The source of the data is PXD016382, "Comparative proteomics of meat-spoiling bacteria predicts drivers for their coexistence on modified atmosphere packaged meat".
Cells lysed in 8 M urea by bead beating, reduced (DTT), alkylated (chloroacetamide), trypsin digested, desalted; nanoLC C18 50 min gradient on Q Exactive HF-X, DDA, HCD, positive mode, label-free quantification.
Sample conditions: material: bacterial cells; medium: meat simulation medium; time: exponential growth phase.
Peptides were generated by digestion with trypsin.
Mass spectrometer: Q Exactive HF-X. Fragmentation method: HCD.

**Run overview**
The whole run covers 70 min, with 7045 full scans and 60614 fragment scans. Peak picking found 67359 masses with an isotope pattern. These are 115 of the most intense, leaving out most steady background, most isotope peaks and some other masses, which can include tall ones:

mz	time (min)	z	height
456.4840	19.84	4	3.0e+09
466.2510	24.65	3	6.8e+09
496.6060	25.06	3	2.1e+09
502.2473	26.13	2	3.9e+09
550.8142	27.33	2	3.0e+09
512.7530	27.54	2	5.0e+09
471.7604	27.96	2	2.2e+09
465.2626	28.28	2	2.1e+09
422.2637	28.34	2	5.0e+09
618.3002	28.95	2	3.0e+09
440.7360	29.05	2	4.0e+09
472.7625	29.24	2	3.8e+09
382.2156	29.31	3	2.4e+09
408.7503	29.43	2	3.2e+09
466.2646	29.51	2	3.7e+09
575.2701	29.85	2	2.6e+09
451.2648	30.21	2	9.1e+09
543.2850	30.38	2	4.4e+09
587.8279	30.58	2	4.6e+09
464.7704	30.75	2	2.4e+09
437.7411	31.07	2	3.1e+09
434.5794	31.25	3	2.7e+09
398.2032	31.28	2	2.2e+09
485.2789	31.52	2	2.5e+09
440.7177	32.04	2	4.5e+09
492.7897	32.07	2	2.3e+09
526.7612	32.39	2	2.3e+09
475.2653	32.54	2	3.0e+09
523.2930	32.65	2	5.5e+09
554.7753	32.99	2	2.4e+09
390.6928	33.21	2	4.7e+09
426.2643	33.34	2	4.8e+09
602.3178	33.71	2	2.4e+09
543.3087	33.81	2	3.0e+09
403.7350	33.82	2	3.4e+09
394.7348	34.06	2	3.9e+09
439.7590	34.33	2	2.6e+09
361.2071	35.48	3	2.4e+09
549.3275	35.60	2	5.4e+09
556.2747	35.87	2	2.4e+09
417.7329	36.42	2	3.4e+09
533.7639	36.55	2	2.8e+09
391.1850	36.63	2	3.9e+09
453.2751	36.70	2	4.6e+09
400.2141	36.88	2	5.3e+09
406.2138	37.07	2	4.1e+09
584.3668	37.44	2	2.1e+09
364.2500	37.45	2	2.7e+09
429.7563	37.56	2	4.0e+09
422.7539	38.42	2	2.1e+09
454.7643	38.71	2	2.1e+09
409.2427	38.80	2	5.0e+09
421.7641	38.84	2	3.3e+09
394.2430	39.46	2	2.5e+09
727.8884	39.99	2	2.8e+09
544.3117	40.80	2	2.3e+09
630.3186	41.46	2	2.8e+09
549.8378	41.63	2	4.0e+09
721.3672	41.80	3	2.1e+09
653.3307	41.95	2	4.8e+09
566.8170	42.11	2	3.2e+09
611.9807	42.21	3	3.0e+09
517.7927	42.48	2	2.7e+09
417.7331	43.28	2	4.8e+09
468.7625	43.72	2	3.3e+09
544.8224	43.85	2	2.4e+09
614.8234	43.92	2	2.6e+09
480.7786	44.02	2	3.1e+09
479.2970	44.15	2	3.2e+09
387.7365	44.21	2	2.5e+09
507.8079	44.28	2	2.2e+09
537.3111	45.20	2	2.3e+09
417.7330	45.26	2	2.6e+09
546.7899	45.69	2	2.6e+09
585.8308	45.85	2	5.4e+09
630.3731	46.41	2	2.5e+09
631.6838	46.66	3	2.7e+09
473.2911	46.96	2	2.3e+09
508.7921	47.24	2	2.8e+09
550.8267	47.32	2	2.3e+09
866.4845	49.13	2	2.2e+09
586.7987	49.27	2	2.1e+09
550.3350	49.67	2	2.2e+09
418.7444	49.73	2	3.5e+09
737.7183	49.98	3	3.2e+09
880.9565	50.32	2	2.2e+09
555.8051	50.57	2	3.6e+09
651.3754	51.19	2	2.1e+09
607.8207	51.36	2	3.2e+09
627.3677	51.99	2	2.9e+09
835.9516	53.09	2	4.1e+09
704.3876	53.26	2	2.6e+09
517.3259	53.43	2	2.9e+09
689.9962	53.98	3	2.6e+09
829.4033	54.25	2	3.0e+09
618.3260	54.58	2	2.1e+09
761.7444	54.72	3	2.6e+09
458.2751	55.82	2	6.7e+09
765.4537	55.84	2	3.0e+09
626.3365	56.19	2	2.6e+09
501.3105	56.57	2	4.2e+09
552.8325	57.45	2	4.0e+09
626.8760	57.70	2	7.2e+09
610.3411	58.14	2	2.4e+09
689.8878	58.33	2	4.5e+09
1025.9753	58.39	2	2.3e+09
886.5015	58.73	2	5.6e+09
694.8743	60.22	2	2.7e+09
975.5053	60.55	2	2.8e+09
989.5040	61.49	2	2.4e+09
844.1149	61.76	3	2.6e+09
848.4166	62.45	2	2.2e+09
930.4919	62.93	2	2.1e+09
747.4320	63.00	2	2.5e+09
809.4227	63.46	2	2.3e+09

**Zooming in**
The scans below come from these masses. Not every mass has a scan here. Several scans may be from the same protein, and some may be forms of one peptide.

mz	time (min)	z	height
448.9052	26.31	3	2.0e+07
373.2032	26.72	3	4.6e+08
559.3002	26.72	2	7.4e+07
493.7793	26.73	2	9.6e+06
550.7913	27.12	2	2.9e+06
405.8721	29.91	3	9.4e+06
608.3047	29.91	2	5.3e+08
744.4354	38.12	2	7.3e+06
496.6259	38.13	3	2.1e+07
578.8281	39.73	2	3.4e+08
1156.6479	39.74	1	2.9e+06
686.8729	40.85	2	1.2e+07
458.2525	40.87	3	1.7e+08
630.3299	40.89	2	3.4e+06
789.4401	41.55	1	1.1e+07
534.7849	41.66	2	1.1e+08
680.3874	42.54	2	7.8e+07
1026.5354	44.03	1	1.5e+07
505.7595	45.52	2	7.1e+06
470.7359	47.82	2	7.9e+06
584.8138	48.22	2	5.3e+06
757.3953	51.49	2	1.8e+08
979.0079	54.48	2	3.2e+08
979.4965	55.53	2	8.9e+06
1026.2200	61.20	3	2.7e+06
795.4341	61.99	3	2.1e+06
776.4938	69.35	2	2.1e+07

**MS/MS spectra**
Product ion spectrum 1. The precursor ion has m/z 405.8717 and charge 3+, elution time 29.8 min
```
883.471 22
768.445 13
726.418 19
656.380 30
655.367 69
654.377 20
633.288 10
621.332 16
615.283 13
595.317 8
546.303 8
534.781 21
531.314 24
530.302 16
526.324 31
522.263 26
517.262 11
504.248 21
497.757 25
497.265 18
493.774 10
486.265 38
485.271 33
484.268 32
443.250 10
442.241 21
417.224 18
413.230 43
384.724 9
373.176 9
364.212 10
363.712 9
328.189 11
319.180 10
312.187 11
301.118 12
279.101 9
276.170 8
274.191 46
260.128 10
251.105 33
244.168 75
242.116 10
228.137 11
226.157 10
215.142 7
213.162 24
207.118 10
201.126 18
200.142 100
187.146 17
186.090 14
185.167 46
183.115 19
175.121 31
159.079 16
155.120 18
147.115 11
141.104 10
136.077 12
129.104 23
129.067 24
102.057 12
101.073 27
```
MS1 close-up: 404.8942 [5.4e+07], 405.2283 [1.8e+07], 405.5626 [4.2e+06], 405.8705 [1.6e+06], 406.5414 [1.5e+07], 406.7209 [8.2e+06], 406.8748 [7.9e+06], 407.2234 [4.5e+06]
Candidates: {"DKELPEDDVR": 0.90}
Protein: Ribosome-recycling factor (frr, A0A9Q3XV04)
Assignments: 175.121: y1 | 274.191: y2 | 504.248: y4 | 633.288: y5 | 373.176: b3 | 486.265: b4 | 615.283: y5-H2O | 102.057: imm E

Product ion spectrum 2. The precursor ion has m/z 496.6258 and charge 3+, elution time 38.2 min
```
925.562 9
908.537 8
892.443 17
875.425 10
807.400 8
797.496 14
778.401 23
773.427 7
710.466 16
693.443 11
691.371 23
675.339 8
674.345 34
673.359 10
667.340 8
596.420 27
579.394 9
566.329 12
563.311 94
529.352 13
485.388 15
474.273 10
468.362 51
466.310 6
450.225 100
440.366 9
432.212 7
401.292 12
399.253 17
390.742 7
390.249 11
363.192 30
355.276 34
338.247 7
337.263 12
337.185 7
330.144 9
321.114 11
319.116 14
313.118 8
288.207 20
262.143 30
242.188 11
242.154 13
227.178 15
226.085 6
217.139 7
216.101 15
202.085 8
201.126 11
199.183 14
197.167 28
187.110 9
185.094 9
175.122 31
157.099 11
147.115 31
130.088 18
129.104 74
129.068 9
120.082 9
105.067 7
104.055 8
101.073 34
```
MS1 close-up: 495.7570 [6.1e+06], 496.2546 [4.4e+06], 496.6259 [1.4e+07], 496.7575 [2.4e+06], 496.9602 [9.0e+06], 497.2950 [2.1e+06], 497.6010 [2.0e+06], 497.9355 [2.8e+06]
Candidates: {"KLLLQNSQLSTDK": 0.99}
Protein: DUF1129 domain-containing protein (C122C_0778, A0A9Q3SYD5)
Assignments: 147.115: y1 | 262.143: y2 | 363.192: y3 | 450.225: y4 | 563.311: y5 | 691.371: y6 | 778.401: y7 | 892.443: y8 | 242.188: b2 | 355.276: b3 | 468.362: b4 | 596.420: b5 | 710.466: b6 | 797.496: b7 | 399.253: b7^2+ | 925.562: b8 | 129.104: y1-H2O | 130.088: y1-NH3 | 432.212: y4-H2O | 673.359: y6-H2O | 674.345: y6-NH3 | 337.185: y6-H2O^2+ | 875.425: y8-NH3 | 337.263: b3-H2O | 338.247: b3-NH3 | 579.394: b5-NH3 | 693.443: b6-NH3 | 390.249: b7-H2O^2+ | 390.742: b7-NH3^2+ | 908.537: b8-NH3 | 440.366: a4 | 199.183: int. LL-CO | 201.126: int. LS | 202.085: int. NS | 216.101: int. SQ | 227.178: int. LL | 242.154: int. LQ | 330.144: int. QNS | 101.073: imm Q

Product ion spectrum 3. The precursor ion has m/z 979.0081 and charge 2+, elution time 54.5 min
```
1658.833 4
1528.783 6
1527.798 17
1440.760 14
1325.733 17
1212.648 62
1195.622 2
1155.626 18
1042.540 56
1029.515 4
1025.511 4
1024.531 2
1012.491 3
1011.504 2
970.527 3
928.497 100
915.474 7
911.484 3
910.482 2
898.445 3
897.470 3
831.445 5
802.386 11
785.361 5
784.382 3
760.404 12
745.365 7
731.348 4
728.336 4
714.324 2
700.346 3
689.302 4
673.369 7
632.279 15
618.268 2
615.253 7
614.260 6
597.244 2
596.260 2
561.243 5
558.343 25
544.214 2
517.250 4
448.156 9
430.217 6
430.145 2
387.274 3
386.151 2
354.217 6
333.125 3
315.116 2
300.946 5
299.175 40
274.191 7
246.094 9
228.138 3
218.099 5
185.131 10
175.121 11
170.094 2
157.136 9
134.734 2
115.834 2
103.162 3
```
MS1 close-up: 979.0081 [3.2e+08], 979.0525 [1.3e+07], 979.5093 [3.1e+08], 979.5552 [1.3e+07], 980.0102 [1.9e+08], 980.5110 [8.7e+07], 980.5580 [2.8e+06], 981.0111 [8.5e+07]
Candidates: {"AINMSDLGLNPASDGNIVR": 0.99}
Protein: Ribosome-recycling factor (frr, A0A9Q3XV04)
Assignments: 175.121: y1 | 274.191: y2 | 387.274: y3 | 558.343: y5 | 673.369: y6 | 760.404: y7 | 831.445: y8 | 928.497: y9 | 1042.540: y10 | 1155.626: y11 | 1212.648: y12 | 1325.733: y13 | 1440.760: y14 | 1527.798: y15 | 1658.833: y16 | 185.131: b2 | 299.175: b3 | 430.217: b4 | 517.250: b5 | 632.279: b6 | 745.365: b7 | 802.386: b8 | 915.474: b9 | 1029.515: b10 | 910.482: y9-H2O | 1024.531: y10-H2O | 1025.511: y10-NH3 | 1195.622: y12-NH3 | 615.253: b6-NH3 | 728.336: b7-NH3 | 784.382: b8-H2O | 785.361: b8-NH3 | 897.470: b9-H2O | 898.445: b9-NH3 | 1011.504: b10-H2O | 1012.491: b10-NH3 | 157.136: a2 | 218.099: int. NM-CO | 228.138: int. IN | 246.094: int. NM | 315.116: int. NMS-H2O | 333.125: int. NMS | 448.156: int. NMSD

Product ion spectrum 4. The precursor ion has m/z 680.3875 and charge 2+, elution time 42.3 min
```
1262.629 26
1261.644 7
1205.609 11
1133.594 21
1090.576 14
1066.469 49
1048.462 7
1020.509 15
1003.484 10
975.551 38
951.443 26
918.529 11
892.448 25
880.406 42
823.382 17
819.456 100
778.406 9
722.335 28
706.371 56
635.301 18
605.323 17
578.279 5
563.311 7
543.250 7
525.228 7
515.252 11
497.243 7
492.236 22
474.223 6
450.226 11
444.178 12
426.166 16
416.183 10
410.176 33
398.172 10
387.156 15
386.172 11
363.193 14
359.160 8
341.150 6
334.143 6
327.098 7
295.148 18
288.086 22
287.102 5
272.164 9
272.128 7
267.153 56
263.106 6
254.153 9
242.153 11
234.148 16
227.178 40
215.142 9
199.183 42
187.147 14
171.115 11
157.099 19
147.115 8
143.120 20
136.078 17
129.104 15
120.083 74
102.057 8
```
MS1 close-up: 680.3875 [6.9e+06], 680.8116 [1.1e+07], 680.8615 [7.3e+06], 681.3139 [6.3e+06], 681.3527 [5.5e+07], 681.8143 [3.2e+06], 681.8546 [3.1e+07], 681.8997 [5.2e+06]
Against scan 2, the neutral mass is about 128.10 Da lighter. Shared peaks include scan 2's y1, y3, y4, y5, y7 and y8. Shifted by that mass: scan 2's b3 to 227.178 (b2 here).
Candidates: {"LLLQNSQLSTDK": 0.99}
Protein: DUF1129 domain-containing protein (C122C_0778, A0A9Q3SYD5)
Assignments: 147.115: y1 | 363.193: y3 | 450.226: y4 | 563.311: y5 | 778.406: y7 | 892.448: y8 | 1020.509: y9 | 1133.594: y10 | 227.178: b2 | 129.104: y1-H2O | 1003.484: y9-NH3 | 199.183: a2
Probably mixed in: FFDAGTSGGMSGAR [z=2] - 295.148: b2 | 410.176: b3 | 578.279: y6 | 635.301: y7 | 722.335: y8 | 823.382: y9 | 880.406: y10 | 951.443: y11 | 1066.469: y12

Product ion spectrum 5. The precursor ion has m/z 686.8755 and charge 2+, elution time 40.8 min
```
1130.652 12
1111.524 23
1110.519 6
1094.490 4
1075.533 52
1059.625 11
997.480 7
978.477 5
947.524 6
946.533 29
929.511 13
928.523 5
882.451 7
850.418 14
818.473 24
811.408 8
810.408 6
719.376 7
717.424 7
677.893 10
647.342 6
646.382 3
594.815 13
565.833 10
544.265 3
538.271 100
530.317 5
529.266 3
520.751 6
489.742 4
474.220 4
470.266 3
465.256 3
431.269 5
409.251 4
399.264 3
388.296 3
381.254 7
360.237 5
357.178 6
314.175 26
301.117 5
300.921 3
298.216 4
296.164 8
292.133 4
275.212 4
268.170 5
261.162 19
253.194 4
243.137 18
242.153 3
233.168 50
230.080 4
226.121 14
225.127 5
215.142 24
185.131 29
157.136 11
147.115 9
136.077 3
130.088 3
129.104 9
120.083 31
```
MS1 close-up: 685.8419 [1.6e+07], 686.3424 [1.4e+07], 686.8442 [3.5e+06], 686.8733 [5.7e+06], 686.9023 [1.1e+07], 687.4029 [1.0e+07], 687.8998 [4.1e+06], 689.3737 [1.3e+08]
Candidates: {"LAIPQMTEEGRK": 0.99}
Protein: Ribosome-recycling factor (frr, A0A9Q3XV04)
Assignments: 147.115: y1 | 360.237: y3 | 719.376: y6 | 850.418: y7 | 978.477: y8 | 489.742: y8^2+ | 1075.533: y9 | 538.271: y9^2+ | 594.815: y10^2+ | 185.131: b2 | 298.216: b3 | 129.104: y1-H2O | 130.088: y1-NH3 | 529.266: y9-H2O^2+ | 157.136: a2
Probably mixed in: ELAIQTAEELKK [z=2] - 243.137: b2 | 275.212: y2 | 314.175: b3 | 388.296: y3 | 646.382: y5 | 717.424: y6 | 818.473: y7 | 946.533: y8 | 1130.652: y10

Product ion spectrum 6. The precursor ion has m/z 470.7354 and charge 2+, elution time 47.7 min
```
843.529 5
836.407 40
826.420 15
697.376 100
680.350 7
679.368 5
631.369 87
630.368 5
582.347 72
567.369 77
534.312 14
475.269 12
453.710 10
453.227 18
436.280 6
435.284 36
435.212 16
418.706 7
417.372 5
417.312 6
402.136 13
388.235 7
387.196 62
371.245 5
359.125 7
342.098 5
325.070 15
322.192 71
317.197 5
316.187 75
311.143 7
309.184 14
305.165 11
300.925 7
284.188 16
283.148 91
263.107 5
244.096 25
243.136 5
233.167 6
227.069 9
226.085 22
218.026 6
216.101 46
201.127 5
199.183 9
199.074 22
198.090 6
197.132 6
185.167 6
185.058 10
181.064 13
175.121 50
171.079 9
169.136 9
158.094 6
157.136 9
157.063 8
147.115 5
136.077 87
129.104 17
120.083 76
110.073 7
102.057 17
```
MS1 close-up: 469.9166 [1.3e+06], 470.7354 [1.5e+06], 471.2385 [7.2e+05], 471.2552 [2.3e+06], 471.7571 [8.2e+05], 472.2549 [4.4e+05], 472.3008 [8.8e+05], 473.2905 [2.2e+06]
Candidates: {"NEDFIFR": 0.99}
Protein: DUF1129 domain-containing protein (C122C_0778, A0A9Q3SYD5)
Assignments: 175.121: y1 | 322.192: y2 | 582.347: y4 | 697.376: y5 | 826.420: y6 | 244.096: b2 | 359.125: b3 | 158.094: y1-NH3 | 305.165: y2-NH3 | 679.368: y5-H2O | 680.350: y5-NH3 | 226.085: b2-H2O | 227.069: b2-NH3 | 342.098: b3-NH3 | 216.101: a2 | 102.057: imm E | 120.083: imm F

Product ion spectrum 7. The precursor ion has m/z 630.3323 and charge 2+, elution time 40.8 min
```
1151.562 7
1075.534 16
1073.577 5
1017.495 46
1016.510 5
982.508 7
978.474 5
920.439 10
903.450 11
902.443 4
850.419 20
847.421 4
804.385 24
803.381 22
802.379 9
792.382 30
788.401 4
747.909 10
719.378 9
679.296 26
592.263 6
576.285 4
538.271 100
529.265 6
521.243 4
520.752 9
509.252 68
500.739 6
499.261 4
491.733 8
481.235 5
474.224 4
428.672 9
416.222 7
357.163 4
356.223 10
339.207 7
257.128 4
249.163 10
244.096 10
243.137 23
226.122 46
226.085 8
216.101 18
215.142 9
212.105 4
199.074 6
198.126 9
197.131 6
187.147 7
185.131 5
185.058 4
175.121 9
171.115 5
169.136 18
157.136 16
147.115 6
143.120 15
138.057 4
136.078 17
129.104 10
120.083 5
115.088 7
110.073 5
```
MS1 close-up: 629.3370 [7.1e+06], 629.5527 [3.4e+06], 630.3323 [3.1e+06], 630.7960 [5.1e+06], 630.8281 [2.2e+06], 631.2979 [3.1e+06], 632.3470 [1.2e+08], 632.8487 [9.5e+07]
Compared with scan 5, the neutral mass is about 113.09 Da lighter. Shared peaks include scan 5's y1, y6, y7, y8, y9 and y9^2+. Moved by the same mass: that scan's b3 to 185.131 (b2 here).
Candidates: {"AIPQMTEEGRK": 0.99}
Protein: Ribosome-recycling factor (frr, A0A9Q3XV04)
Assignments: 147.115: y1 | 719.378: y6 | 850.419: y7 | 978.474: y8 | 1075.534: y9 | 538.271: y9^2+ | 185.131: b2 | 129.104: y1-H2O | 481.235: y8-NH3^2+ | 529.265: y9-H2O^2+ | 157.136: a2 | 339.207: int. IPQ | 357.163: int. PQM

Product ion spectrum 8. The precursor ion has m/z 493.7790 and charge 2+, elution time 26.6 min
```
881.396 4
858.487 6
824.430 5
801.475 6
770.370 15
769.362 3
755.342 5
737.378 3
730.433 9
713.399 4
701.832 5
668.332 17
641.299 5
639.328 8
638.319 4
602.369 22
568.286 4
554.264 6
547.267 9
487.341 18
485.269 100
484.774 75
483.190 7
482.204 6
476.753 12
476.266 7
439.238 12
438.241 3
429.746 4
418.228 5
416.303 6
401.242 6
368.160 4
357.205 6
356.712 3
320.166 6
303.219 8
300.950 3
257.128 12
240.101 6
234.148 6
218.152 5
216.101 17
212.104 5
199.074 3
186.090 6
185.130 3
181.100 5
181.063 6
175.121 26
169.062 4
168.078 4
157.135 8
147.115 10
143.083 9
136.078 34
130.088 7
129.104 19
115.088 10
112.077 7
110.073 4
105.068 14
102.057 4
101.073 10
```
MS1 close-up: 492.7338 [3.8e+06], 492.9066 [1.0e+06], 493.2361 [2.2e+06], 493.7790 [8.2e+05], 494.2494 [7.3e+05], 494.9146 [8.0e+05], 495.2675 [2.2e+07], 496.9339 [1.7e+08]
Candidates: {"QGAQDALKR": 0.99}
Protein: Ribosome-recycling factor (frr, A0A9Q3XV04)
Assignments: 175.121: y1 | 303.219: y2 | 416.303: y3 | 487.341: y4 | 602.369: y5 | 730.433: y6 | 801.475: y7 | 401.242: y7^2+ | 858.487: y8 | 429.746: y8^2+ | 186.090: b2 | 257.128: b3 | 713.399: y6-NH3 | 356.712: y6-H2O^2+ | 357.205: y6-NH3^2+ | 168.078: b2-H2O | 169.062: b2-NH3 | 240.101: b3-NH3 | 368.160: b4-NH3 | 482.204: b5-H2O | 483.190: b5-NH3 | 101.073: a1 | 484.774: parent-H2O^2+ | 485.269: parent-NH3^2+ | 157.135: int. AL-CO | 185.130: int. AL

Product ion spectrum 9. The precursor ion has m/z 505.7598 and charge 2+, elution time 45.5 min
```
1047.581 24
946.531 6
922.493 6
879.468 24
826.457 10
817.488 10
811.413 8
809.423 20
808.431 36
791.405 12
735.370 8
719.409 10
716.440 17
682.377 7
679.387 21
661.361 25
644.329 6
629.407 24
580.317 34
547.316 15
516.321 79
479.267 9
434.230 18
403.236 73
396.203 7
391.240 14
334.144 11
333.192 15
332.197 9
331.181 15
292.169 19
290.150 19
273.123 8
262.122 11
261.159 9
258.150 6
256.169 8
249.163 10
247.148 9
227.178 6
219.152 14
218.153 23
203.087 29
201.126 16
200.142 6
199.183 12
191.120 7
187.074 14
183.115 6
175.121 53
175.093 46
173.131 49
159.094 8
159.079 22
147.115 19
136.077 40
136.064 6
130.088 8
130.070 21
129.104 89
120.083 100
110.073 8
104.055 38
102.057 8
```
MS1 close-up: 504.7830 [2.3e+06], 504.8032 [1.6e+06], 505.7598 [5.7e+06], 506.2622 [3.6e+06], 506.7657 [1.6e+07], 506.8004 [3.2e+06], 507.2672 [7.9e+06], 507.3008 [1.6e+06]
Candidates: {"MAFNLTDAK": 0.99}
Protein: Ribosome-recycling factor (frr, A0A9Q3XV04)
Assignments: 147.115: y1 | 218.153: y2 | 434.230: y4 | 547.316: y5 | 661.361: y6 | 331.181: y6^2+ | 808.431: y7 | 879.468: y8 | 203.087: b2 | 129.104: y1-H2O | 130.088: y1-NH3 | 200.142: y2-H2O | 201.126: y2-NH3 | 644.329: y6-NH3 | 791.405: y7-NH3 | 396.203: y7-NH3^2+ | 175.093: a2 | 104.055: imm M | 120.083: imm F

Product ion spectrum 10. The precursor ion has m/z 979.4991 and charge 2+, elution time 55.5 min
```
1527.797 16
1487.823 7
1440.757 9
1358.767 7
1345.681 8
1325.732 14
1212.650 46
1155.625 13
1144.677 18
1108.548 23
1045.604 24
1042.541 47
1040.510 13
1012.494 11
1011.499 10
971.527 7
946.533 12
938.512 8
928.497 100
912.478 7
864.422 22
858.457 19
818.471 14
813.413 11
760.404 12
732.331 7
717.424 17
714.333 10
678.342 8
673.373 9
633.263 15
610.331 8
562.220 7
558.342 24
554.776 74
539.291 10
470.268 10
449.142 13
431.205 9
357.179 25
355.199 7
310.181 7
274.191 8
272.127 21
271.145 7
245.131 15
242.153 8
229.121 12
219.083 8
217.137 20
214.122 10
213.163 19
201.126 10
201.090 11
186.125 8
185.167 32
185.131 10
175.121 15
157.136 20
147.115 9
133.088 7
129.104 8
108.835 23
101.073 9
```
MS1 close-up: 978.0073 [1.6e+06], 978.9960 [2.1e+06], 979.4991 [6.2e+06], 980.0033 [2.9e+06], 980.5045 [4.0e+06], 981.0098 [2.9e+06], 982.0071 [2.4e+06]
Compared with scan 3, the neutral mass is about 0.98 Da heavier. The peaks in common include that scan's y7, y9, y10, y11, y12, y13, y14 and y15. Shifted by that mass: that scan's b4 to 431.205, b6 to 633.263.
Candidates: {"AIN(+0.98)MSDLGLNPASDGNIVR": 0.95}
Protein: Ribosome-recycling factor (frr, A0A9Q3XV04)
Assignments: 175.121: y1 | 274.191: y2 | 558.342: y5 | 673.373: y6 | 760.404: y7 | 928.497: y9 | 1042.541: y10 | 1155.625: y11 | 1212.650: y12 | 1325.732: y13 | 1440.757: y14 | 1527.797: y15 | 185.131: b2 | 431.205: b4 | 633.263: b6 | 1012.494: b10-H2O | 157.136: a2 | 449.142: int. N(+0.98)MSD

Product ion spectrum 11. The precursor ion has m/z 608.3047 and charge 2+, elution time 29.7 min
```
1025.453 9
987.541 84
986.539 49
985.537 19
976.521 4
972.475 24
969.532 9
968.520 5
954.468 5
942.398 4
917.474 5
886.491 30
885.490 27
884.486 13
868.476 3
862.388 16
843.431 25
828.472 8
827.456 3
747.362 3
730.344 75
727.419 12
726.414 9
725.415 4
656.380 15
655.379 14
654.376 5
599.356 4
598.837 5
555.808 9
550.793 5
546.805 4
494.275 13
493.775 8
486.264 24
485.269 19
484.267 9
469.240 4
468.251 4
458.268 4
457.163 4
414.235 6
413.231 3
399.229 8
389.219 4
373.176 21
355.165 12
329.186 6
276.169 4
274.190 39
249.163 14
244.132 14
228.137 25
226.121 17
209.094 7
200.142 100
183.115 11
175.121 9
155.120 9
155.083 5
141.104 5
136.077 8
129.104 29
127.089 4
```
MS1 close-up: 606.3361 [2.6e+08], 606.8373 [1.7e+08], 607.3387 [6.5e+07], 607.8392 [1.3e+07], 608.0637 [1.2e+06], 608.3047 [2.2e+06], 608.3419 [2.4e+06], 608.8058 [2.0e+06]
Same neutral mass as scan 1, in a different charge state and at about the same time. Shared peaks include that scan's b3, b4, y1 and y2.
Candidates: {"DKELPEDDVR": 0.99}
Protein: Ribosome-recycling factor (frr, A0A9Q3XV04)
Assignments: 175.121: y1 | 274.190: y2 | 389.219: y3 | 730.344: y6 | 843.431: y7 | 972.475: y8 | 550.793: y9^2+ | 244.132: b2 | 373.176: b3 | 486.264: b4 | 954.468: y8-H2O | 226.121: b2-H2O | 355.165: b3-H2O | 468.251: b4-H2O | 458.268: a4 | 457.163: int. PEDD

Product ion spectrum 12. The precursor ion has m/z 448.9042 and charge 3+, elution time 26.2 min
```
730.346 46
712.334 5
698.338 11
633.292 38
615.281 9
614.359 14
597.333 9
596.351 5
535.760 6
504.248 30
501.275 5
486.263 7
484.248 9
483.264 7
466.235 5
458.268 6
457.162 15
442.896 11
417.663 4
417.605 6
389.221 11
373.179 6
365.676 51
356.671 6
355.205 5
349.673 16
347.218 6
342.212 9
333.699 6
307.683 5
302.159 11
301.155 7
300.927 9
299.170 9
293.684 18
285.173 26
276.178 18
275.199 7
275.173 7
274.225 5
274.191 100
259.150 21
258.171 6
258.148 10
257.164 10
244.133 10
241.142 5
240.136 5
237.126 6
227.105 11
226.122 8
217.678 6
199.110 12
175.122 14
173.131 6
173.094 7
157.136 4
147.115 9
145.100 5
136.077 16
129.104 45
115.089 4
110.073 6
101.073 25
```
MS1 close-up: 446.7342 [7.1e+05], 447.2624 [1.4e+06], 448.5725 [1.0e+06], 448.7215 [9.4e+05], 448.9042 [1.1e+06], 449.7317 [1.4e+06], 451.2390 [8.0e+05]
Candidates: {"KDKELPEDDVR via the M+1 peak": 0.99}
Protein: Ribosome-recycling factor (frr, A0A9Q3XV04)
Assignments: 175.122: y1 | 274.191: y2 | 389.221: y3 | 504.248: y4 | 633.292: y5 | 730.346: y6 | 365.676: y6^2+ | 244.133: b2 | 501.275: b4 | 614.359: b5 | 307.683: b5^2+ | 535.760: b9^2+ | 257.164: y2-NH3 | 615.281: y5-H2O | 712.334: y6-H2O | 356.671: y6-H2O^2+ | 226.122: b2-H2O | 227.105: b2-NH3 | 355.205: b3-NH3 | 483.264: b4-H2O | 484.248: b4-NH3 | 596.351: b5-H2O | 597.333: b5-NH3 | 299.170: b5-NH3^2+ | 442.896: parent-NH3^3+ | 240.136: int. KE-H2O | 258.148: int. KE | 373.179: int. DKE | 457.162: int. PEDD | 486.263: int. DKEL

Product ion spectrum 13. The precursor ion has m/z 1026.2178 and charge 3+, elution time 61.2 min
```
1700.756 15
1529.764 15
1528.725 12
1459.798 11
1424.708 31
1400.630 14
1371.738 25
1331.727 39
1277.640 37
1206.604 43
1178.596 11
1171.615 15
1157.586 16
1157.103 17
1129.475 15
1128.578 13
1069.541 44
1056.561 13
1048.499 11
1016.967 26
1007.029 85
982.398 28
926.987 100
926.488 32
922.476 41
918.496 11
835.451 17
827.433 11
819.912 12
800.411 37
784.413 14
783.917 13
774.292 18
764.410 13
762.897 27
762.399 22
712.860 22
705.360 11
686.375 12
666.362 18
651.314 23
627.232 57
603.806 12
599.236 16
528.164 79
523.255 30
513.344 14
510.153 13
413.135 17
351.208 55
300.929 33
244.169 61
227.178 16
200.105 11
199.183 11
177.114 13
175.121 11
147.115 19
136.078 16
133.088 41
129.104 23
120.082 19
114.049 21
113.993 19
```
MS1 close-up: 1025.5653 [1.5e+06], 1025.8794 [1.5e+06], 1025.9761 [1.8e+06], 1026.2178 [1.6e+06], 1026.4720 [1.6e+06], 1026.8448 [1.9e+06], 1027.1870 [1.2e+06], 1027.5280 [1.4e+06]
Candidates: no peptide assigned

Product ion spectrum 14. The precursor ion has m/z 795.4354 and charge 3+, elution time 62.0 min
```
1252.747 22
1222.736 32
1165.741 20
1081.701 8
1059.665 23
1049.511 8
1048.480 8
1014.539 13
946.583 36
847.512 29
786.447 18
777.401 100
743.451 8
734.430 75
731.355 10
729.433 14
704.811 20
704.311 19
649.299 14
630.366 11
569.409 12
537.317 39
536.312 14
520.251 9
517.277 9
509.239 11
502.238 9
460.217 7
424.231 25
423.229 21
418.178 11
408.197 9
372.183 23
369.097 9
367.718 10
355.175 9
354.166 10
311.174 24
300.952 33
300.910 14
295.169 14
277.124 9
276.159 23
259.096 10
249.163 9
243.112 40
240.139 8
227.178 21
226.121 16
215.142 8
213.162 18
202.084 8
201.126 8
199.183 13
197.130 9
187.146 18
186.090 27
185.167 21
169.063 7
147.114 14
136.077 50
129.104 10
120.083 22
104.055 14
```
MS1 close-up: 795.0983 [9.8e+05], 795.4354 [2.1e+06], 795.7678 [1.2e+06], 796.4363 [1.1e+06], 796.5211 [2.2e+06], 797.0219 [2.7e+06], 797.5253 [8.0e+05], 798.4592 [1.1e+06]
Candidates: {"ANGLSNMQTMIYIVLPQAYKK via the M+1 peak": 0.90}
Protein: Amino acid ABC transporter permease (C122C_1640, A0A9Q3SVM0)
Assignments: 147.114: y1 | 734.430: y6 | 367.718: y6^2+ | 847.512: y7 | 946.583: y8 | 1059.665: y9 | 1222.736: y10 | 1014.539: y17^2+ | 186.090: b2 | 243.112: b3 | 129.104: y1-H2O | 169.063: b2-NH3 | 408.197: int. MIY | 104.055: imm M | 136.077: imm Y

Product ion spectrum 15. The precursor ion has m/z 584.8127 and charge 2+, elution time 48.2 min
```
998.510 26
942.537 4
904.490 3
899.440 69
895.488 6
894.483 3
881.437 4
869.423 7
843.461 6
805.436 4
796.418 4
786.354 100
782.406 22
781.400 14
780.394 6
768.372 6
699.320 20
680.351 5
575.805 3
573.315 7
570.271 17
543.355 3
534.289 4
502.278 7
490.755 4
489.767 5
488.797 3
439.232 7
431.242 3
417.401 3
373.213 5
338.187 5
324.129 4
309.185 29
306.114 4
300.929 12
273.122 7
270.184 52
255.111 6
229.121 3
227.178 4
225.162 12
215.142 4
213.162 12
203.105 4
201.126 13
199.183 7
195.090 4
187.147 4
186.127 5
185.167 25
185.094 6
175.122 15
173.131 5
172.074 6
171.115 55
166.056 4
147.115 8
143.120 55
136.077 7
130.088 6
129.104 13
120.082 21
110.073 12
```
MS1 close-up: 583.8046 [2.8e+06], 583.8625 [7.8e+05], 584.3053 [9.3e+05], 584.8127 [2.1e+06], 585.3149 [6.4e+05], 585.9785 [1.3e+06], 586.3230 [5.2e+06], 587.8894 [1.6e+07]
Candidates: {"GIVLSEMTYR": 0.99}
Protein: Amino acid ABC transporter permease (C122C_1640, A0A9Q3SVM0)
Assignments: 175.122: y1 | 338.187: y2 | 439.232: y3 | 699.320: y5 | 786.354: y6 | 899.440: y7 | 998.510: y8 | 171.115: b2 | 270.184: b3 | 881.437: y7-H2O | 490.755: y8-H2O^2+ | 143.120: a2 | 575.805: parent-H2O^2+ | 173.131: int. LS-CO | 185.167: int. IV-CO | 201.126: int. LS | 213.162: int. IV | 136.077: imm Y

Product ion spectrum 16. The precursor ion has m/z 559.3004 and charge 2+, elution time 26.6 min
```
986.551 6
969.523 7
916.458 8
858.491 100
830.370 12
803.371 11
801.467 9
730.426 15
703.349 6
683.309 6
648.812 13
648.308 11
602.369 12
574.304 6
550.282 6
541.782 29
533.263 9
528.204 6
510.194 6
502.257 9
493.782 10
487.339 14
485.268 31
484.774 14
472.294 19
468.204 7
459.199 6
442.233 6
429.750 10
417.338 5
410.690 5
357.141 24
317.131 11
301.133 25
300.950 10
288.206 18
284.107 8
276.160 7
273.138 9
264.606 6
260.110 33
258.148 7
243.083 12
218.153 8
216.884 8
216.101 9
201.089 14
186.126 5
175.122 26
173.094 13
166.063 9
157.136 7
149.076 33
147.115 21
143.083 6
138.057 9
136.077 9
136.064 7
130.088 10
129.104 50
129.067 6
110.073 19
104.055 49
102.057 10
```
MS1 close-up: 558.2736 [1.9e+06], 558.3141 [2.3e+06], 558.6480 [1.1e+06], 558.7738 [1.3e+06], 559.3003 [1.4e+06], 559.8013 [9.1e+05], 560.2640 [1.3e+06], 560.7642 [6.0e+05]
Against scan 8, the neutral mass is about 131.04 Da heavier. The two peak together, so the shorter may have broken off the longer in the ion source. Shared peaks include scan 8's y1, y4, y5, y6, y7, y8 and y8^2+. Moved by the same mass: scan 8's b2 to 317.131 (b3 here).
Candidates: {"MQGAQDALKR": 0.99}
Protein: Ribosome-recycling factor (frr, A0A9Q3XV04)
Assignments: 175.122: y1 | 487.339: y4 | 602.369: y5 | 730.426: y6 | 801.467: y7 | 858.491: y8 | 429.750: y8^2+ | 986.551: y9 | 493.782: y9^2+ | 260.110: b2 | 317.131: b3 | 969.523: y9-NH3 | 484.774: y9-H2O^2+ | 485.268: y9-NH3^2+ | 243.083: b2-NH3 | 129.067: int. GA | 104.055: imm M

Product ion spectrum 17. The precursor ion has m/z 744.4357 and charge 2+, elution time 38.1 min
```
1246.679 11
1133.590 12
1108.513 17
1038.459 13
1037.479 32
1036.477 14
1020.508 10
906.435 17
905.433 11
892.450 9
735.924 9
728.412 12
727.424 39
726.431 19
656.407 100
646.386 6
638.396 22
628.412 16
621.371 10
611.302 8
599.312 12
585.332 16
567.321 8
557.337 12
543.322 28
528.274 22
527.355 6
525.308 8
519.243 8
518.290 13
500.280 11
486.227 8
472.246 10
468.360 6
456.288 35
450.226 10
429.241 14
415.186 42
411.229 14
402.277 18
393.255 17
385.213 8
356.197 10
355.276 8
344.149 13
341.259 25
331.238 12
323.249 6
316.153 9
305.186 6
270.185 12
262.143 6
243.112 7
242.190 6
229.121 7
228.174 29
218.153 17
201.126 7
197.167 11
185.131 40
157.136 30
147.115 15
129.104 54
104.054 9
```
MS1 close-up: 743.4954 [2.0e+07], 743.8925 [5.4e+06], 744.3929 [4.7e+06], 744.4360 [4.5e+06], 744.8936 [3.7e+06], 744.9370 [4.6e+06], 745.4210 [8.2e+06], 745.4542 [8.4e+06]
Same neutral mass as scan 2, in a different charge state and at about the same time. Shared peaks include that scan's b2, b3, b4, y1, y2, y4 and y8.
Candidates: {"KLLLQNSQLSTDK": 0.90}
Protein: DUF1129 domain-containing protein (C122C_0778, A0A9Q3SYD5)
Assignments: 147.115: y1 | 262.143: y2 | 450.226: y4 | 892.450: y8 | 1020.508: y9 | 1133.590: y10 | 1246.679: y11 | 242.190: b2 | 355.276: b3 | 468.360: b4 | 129.104: y1-H2O | 735.924: parent-NH3^2+

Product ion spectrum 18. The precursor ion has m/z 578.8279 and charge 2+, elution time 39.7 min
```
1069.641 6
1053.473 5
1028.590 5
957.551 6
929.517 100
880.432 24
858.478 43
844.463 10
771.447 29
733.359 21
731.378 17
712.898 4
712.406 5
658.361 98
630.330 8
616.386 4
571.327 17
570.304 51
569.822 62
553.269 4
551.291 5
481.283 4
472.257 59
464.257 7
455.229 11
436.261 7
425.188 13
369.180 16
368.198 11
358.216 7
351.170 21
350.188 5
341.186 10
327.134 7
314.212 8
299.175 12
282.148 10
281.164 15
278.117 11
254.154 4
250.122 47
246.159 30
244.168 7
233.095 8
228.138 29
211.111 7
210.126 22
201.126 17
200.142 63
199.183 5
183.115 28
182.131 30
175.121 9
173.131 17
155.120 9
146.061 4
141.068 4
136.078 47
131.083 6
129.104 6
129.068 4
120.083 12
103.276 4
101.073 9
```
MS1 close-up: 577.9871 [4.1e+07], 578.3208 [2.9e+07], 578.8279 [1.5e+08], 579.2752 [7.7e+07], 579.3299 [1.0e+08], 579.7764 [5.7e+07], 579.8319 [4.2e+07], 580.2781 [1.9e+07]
Candidates: {"QVASISVPEAR": 0.99}
Protein: Ribosome-recycling factor (frr, A0A9Q3XV04)
Assignments: 175.121: y1 | 246.159: y2 | 472.257: y4 | 571.327: y5 | 658.361: y6 | 771.447: y7 | 858.478: y8 | 929.517: y9 | 1028.590: y10 | 228.138: b2 | 299.175: b3 | 455.229: y4-NH3 | 210.126: b2-H2O | 211.111: b2-NH3 | 281.164: b3-H2O | 282.148: b3-NH3 | 368.198: b4-H2O | 369.180: b4-NH3 | 481.283: b5-H2O | 101.073: a1 | 200.142: a2 | 569.822: parent-H2O^2+ | 173.131: int. SI-CO | 183.115: int. SI-H2O | 201.126: int. SI

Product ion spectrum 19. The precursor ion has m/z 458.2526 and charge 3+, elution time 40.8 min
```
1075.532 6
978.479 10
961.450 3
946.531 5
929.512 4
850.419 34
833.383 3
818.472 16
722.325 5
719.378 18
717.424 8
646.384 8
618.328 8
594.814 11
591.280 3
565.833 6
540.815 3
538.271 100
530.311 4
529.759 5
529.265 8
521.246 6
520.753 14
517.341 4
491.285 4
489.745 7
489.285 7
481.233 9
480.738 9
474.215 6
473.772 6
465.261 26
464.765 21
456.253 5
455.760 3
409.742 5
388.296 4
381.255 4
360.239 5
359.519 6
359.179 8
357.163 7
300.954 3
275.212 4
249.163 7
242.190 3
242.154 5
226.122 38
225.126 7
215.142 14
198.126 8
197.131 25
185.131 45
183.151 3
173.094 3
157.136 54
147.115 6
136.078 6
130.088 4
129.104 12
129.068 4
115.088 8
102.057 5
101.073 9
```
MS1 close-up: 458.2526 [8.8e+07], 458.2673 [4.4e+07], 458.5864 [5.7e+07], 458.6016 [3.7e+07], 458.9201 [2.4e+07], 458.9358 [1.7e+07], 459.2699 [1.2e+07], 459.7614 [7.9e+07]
Same neutral mass as scan 5, at another charge and at about the same time. Recurring here: scan 5's y3, y6, y7, y8, y8^2+, y9, y9^2+ and y10^2+.
Candidates: {"LAIPQMTEEGRK": 0.99}
Protein: Ribosome-recycling factor (frr, A0A9Q3XV04)
Assignments: 147.115: y1 | 360.239: y3 | 489.285: y4 | 618.328: y5 | 719.378: y6 | 850.419: y7 | 978.479: y8 | 489.745: y8^2+ | 1075.532: y9 | 538.271: y9^2+ | 594.814: y10^2+ | 185.131: b2 | 129.104: y1-H2O | 130.088: y1-NH3 | 961.450: y8-NH3 | 480.738: y8-H2O^2+ | 481.233: y8-NH3^2+ | 529.265: y9-H2O^2+ | 529.759: y9-NH3^2+ | 157.136: a2 | 198.126: int. PQ-CO | 226.122: int. PQ | 357.163: int. PQM | 101.073: imm Q | 102.057: imm E
Probably mixed in: ELAIQTAEELKK [z=3] - 275.212: y2 | 388.296: y3 | 517.341: y4 | 646.384: y5 | 717.424: y6 | 818.472: y7 | 946.531: y8

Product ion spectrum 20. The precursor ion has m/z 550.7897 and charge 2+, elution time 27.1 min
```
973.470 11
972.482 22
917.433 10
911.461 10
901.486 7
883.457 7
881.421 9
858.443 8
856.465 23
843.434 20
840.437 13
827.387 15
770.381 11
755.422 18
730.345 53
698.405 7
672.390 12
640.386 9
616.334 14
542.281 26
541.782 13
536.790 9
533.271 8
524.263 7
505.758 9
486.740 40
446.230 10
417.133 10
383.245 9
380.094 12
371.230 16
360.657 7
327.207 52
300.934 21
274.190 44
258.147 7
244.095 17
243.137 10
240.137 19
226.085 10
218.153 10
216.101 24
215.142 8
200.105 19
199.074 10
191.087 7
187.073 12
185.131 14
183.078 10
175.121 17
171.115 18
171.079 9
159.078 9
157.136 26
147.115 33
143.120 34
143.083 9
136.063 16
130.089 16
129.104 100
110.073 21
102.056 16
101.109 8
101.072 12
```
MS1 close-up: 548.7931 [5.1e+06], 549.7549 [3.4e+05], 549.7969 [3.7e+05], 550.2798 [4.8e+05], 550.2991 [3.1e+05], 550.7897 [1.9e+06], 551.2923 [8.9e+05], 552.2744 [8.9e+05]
Relative to scan 1, the neutral mass is about 115.03 Da lighter. Recurring here: scan 1's y1 and y2. Moved by the same mass: scan 1's b3 to 258.147 (b2 here), b4 to 371.230 (b3 here).
Candidates: {"KELPEDDVR": 0.98}
Protein: Ribosome-recycling factor (frr, A0A9Q3XV04)
Assignments: 175.121: y1 | 274.190: y2 | 730.345: y6 | 843.434: y7 | 972.482: y8 | 486.740: y8^2+ | 258.147: b2 | 371.230: b3 | 827.387: b7 | 240.137: b2-H2O | 101.109: a1 | 541.782: parent-H2O^2+ | 102.056: imm E

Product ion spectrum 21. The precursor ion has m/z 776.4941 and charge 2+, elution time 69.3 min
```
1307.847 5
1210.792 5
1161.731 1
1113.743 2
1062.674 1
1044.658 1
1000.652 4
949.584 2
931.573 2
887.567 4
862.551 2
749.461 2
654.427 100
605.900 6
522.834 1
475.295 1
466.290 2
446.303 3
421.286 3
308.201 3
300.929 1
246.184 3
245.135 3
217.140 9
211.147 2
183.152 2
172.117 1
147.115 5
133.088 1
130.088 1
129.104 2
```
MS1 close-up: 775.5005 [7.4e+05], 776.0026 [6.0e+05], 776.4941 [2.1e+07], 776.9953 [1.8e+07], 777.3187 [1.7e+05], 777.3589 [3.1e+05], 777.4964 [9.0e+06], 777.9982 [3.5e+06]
Candidates: {"MIPPIISQLISLVK": 0.99}
Protein: Amino acid ABC transporter permease (C122C_1640, A0A9Q3SVM0)
Assignments: 147.115: y1 | 246.184: y2 | 446.303: y4 | 887.567: y8 | 1000.652: y9 | 1113.743: y10 | 1210.792: y11 | 605.900: y11^2+ | 1307.847: y12 | 654.427: y12^2+ | 245.135: b2 | 129.104: y1-H2O | 130.088: y1-NH3 | 217.140: a2 | 183.152: int. IP-CO | 211.147: int. IP | 308.201: int. IPP | 421.286: int. IPPI

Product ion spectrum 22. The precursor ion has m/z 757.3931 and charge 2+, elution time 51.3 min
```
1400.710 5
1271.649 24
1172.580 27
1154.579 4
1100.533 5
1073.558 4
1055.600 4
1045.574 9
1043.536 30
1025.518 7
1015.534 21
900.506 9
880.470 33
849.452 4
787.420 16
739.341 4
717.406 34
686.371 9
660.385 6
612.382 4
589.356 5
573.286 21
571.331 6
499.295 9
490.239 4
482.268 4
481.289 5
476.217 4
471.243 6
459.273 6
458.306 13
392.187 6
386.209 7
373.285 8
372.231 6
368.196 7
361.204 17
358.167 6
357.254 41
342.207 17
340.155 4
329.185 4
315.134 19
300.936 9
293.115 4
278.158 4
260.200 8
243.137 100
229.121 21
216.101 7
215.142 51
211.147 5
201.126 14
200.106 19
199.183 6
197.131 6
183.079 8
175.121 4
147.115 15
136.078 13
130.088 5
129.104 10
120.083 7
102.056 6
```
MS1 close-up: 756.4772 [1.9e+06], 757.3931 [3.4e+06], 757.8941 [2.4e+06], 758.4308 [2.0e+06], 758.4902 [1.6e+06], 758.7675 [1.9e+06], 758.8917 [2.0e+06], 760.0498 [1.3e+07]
Candidates: {"IEVEYYGAMTPLK": 0.99}
Protein: Ribosome-recycling factor (frr, A0A9Q3XV04)
Assignments: 147.115: y1 | 260.200: y2 | 357.254: y3 | 458.306: y4 | 660.385: y6 | 717.406: y7 | 880.470: y8 | 1043.536: y9 | 1172.580: y10 | 1271.649: y11 | 243.137: b2 | 342.207: b3 | 129.104: y1-H2O | 130.088: y1-NH3 | 571.331: y5-H2O | 1025.518: y9-H2O | 1154.579: y10-H2O | 215.142: a2 | 201.126: int. EV-CO | 211.147: int. PL | 229.121: int. EV | 293.115: int. EY | 340.155: int. EVE-H2O | 358.167: int. EVE | 392.187: int. VEY | 102.056: imm E | 136.078: imm Y

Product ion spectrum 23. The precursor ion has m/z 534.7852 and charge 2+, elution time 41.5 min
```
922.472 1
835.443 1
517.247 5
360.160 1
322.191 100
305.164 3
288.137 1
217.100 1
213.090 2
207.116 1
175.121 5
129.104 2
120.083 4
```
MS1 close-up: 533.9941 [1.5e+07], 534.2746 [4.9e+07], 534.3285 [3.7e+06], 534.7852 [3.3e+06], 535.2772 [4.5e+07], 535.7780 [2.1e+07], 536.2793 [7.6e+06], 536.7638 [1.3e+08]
Candidates: {"KNEDFIFR": 0.85}
Protein: DUF1129 domain-containing protein (C122C_0778, A0A9Q3SYD5)
Assignments: 175.121: y1 | 322.191: y2 | 305.164: y2-NH3 | 120.083: imm F

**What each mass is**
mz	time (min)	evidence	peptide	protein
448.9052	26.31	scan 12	KDKELPEDDVR via the M+1 peak	frr
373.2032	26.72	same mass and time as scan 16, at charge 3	MQGAQDALKR	frr
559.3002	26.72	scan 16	MQGAQDALKR	frr
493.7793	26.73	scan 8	QGAQDALKR	frr
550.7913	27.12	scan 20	KELPEDDVR	frr
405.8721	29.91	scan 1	DKELPEDDVR	frr
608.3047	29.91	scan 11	DKELPEDDVR	frr
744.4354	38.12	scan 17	KLLLQNSQLSTDK	DUF1129 domain-containing protein (A0A9Q3SYD5)
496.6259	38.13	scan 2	KLLLQNSQLSTDK	DUF1129 domain-containing protein (A0A9Q3SYD5)
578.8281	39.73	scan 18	QVASISVPEAR	frr
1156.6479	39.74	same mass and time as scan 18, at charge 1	QVASISVPEAR	frr
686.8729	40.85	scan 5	LAIPQMTEEGRK	frr
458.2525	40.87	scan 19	LAIPQMTEEGRK	frr
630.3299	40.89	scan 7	AIPQMTEEGRK	frr
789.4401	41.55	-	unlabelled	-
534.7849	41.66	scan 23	KNEDFIFR	DUF1129 domain-containing protein (A0A9Q3SYD5)
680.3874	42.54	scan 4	LLLQNSQLSTDK	DUF1129 domain-containing protein (A0A9Q3SYD5)
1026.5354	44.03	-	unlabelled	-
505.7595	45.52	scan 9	MAFNLTDAK	frr
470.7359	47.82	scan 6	NEDFIFR	DUF1129 domain-containing protein (A0A9Q3SYD5)
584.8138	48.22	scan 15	GIVLSEMTYR	Amino acid ABC transporter permease (A0A9Q3SVM0)
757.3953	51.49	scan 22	IEVEYYGAMTPLK	frr
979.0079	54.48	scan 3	AINMSDLGLNPASDGNIVR	frr
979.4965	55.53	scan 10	AIN(+0.98)MSDLGLNPASDGNIVR	frr
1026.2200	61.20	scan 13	unlabelled	-
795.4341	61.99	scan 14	ANGLSNMQTMIYIVLPQAYKK via the M+1 peak	Amino acid ABC transporter permease (A0A9Q3SVM0)
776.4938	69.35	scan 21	MIPPIISQLISLVK	Amino acid ABC transporter permease (A0A9Q3SVM0)

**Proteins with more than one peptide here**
- Scans 1, 3, 5, 7, 8, 9, 10, 11, 12, 16, 18, 19, 20 and 22: 11 peptides of Ribosome-recycling factor (frr, A0A9Q3XV04). These scans cover residues 1-9, 12-21, 39-62, 80-110 and 140-150 of its 181 residues.
- Scans 2, 4, 6, 17 and 23: 4 peptides of DUF1129 domain-containing protein (C122C_0778, A0A9Q3SYD5). These scans cover residues 11-18 and 21-33 of its 234 residues.
- Scans 14, 15 and 21: 3 peptides of Amino acid ABC transporter permease (C122C_1640, A0A9Q3SVM0). These scans cover residues 127-161 and 168-177 of its 219 residues.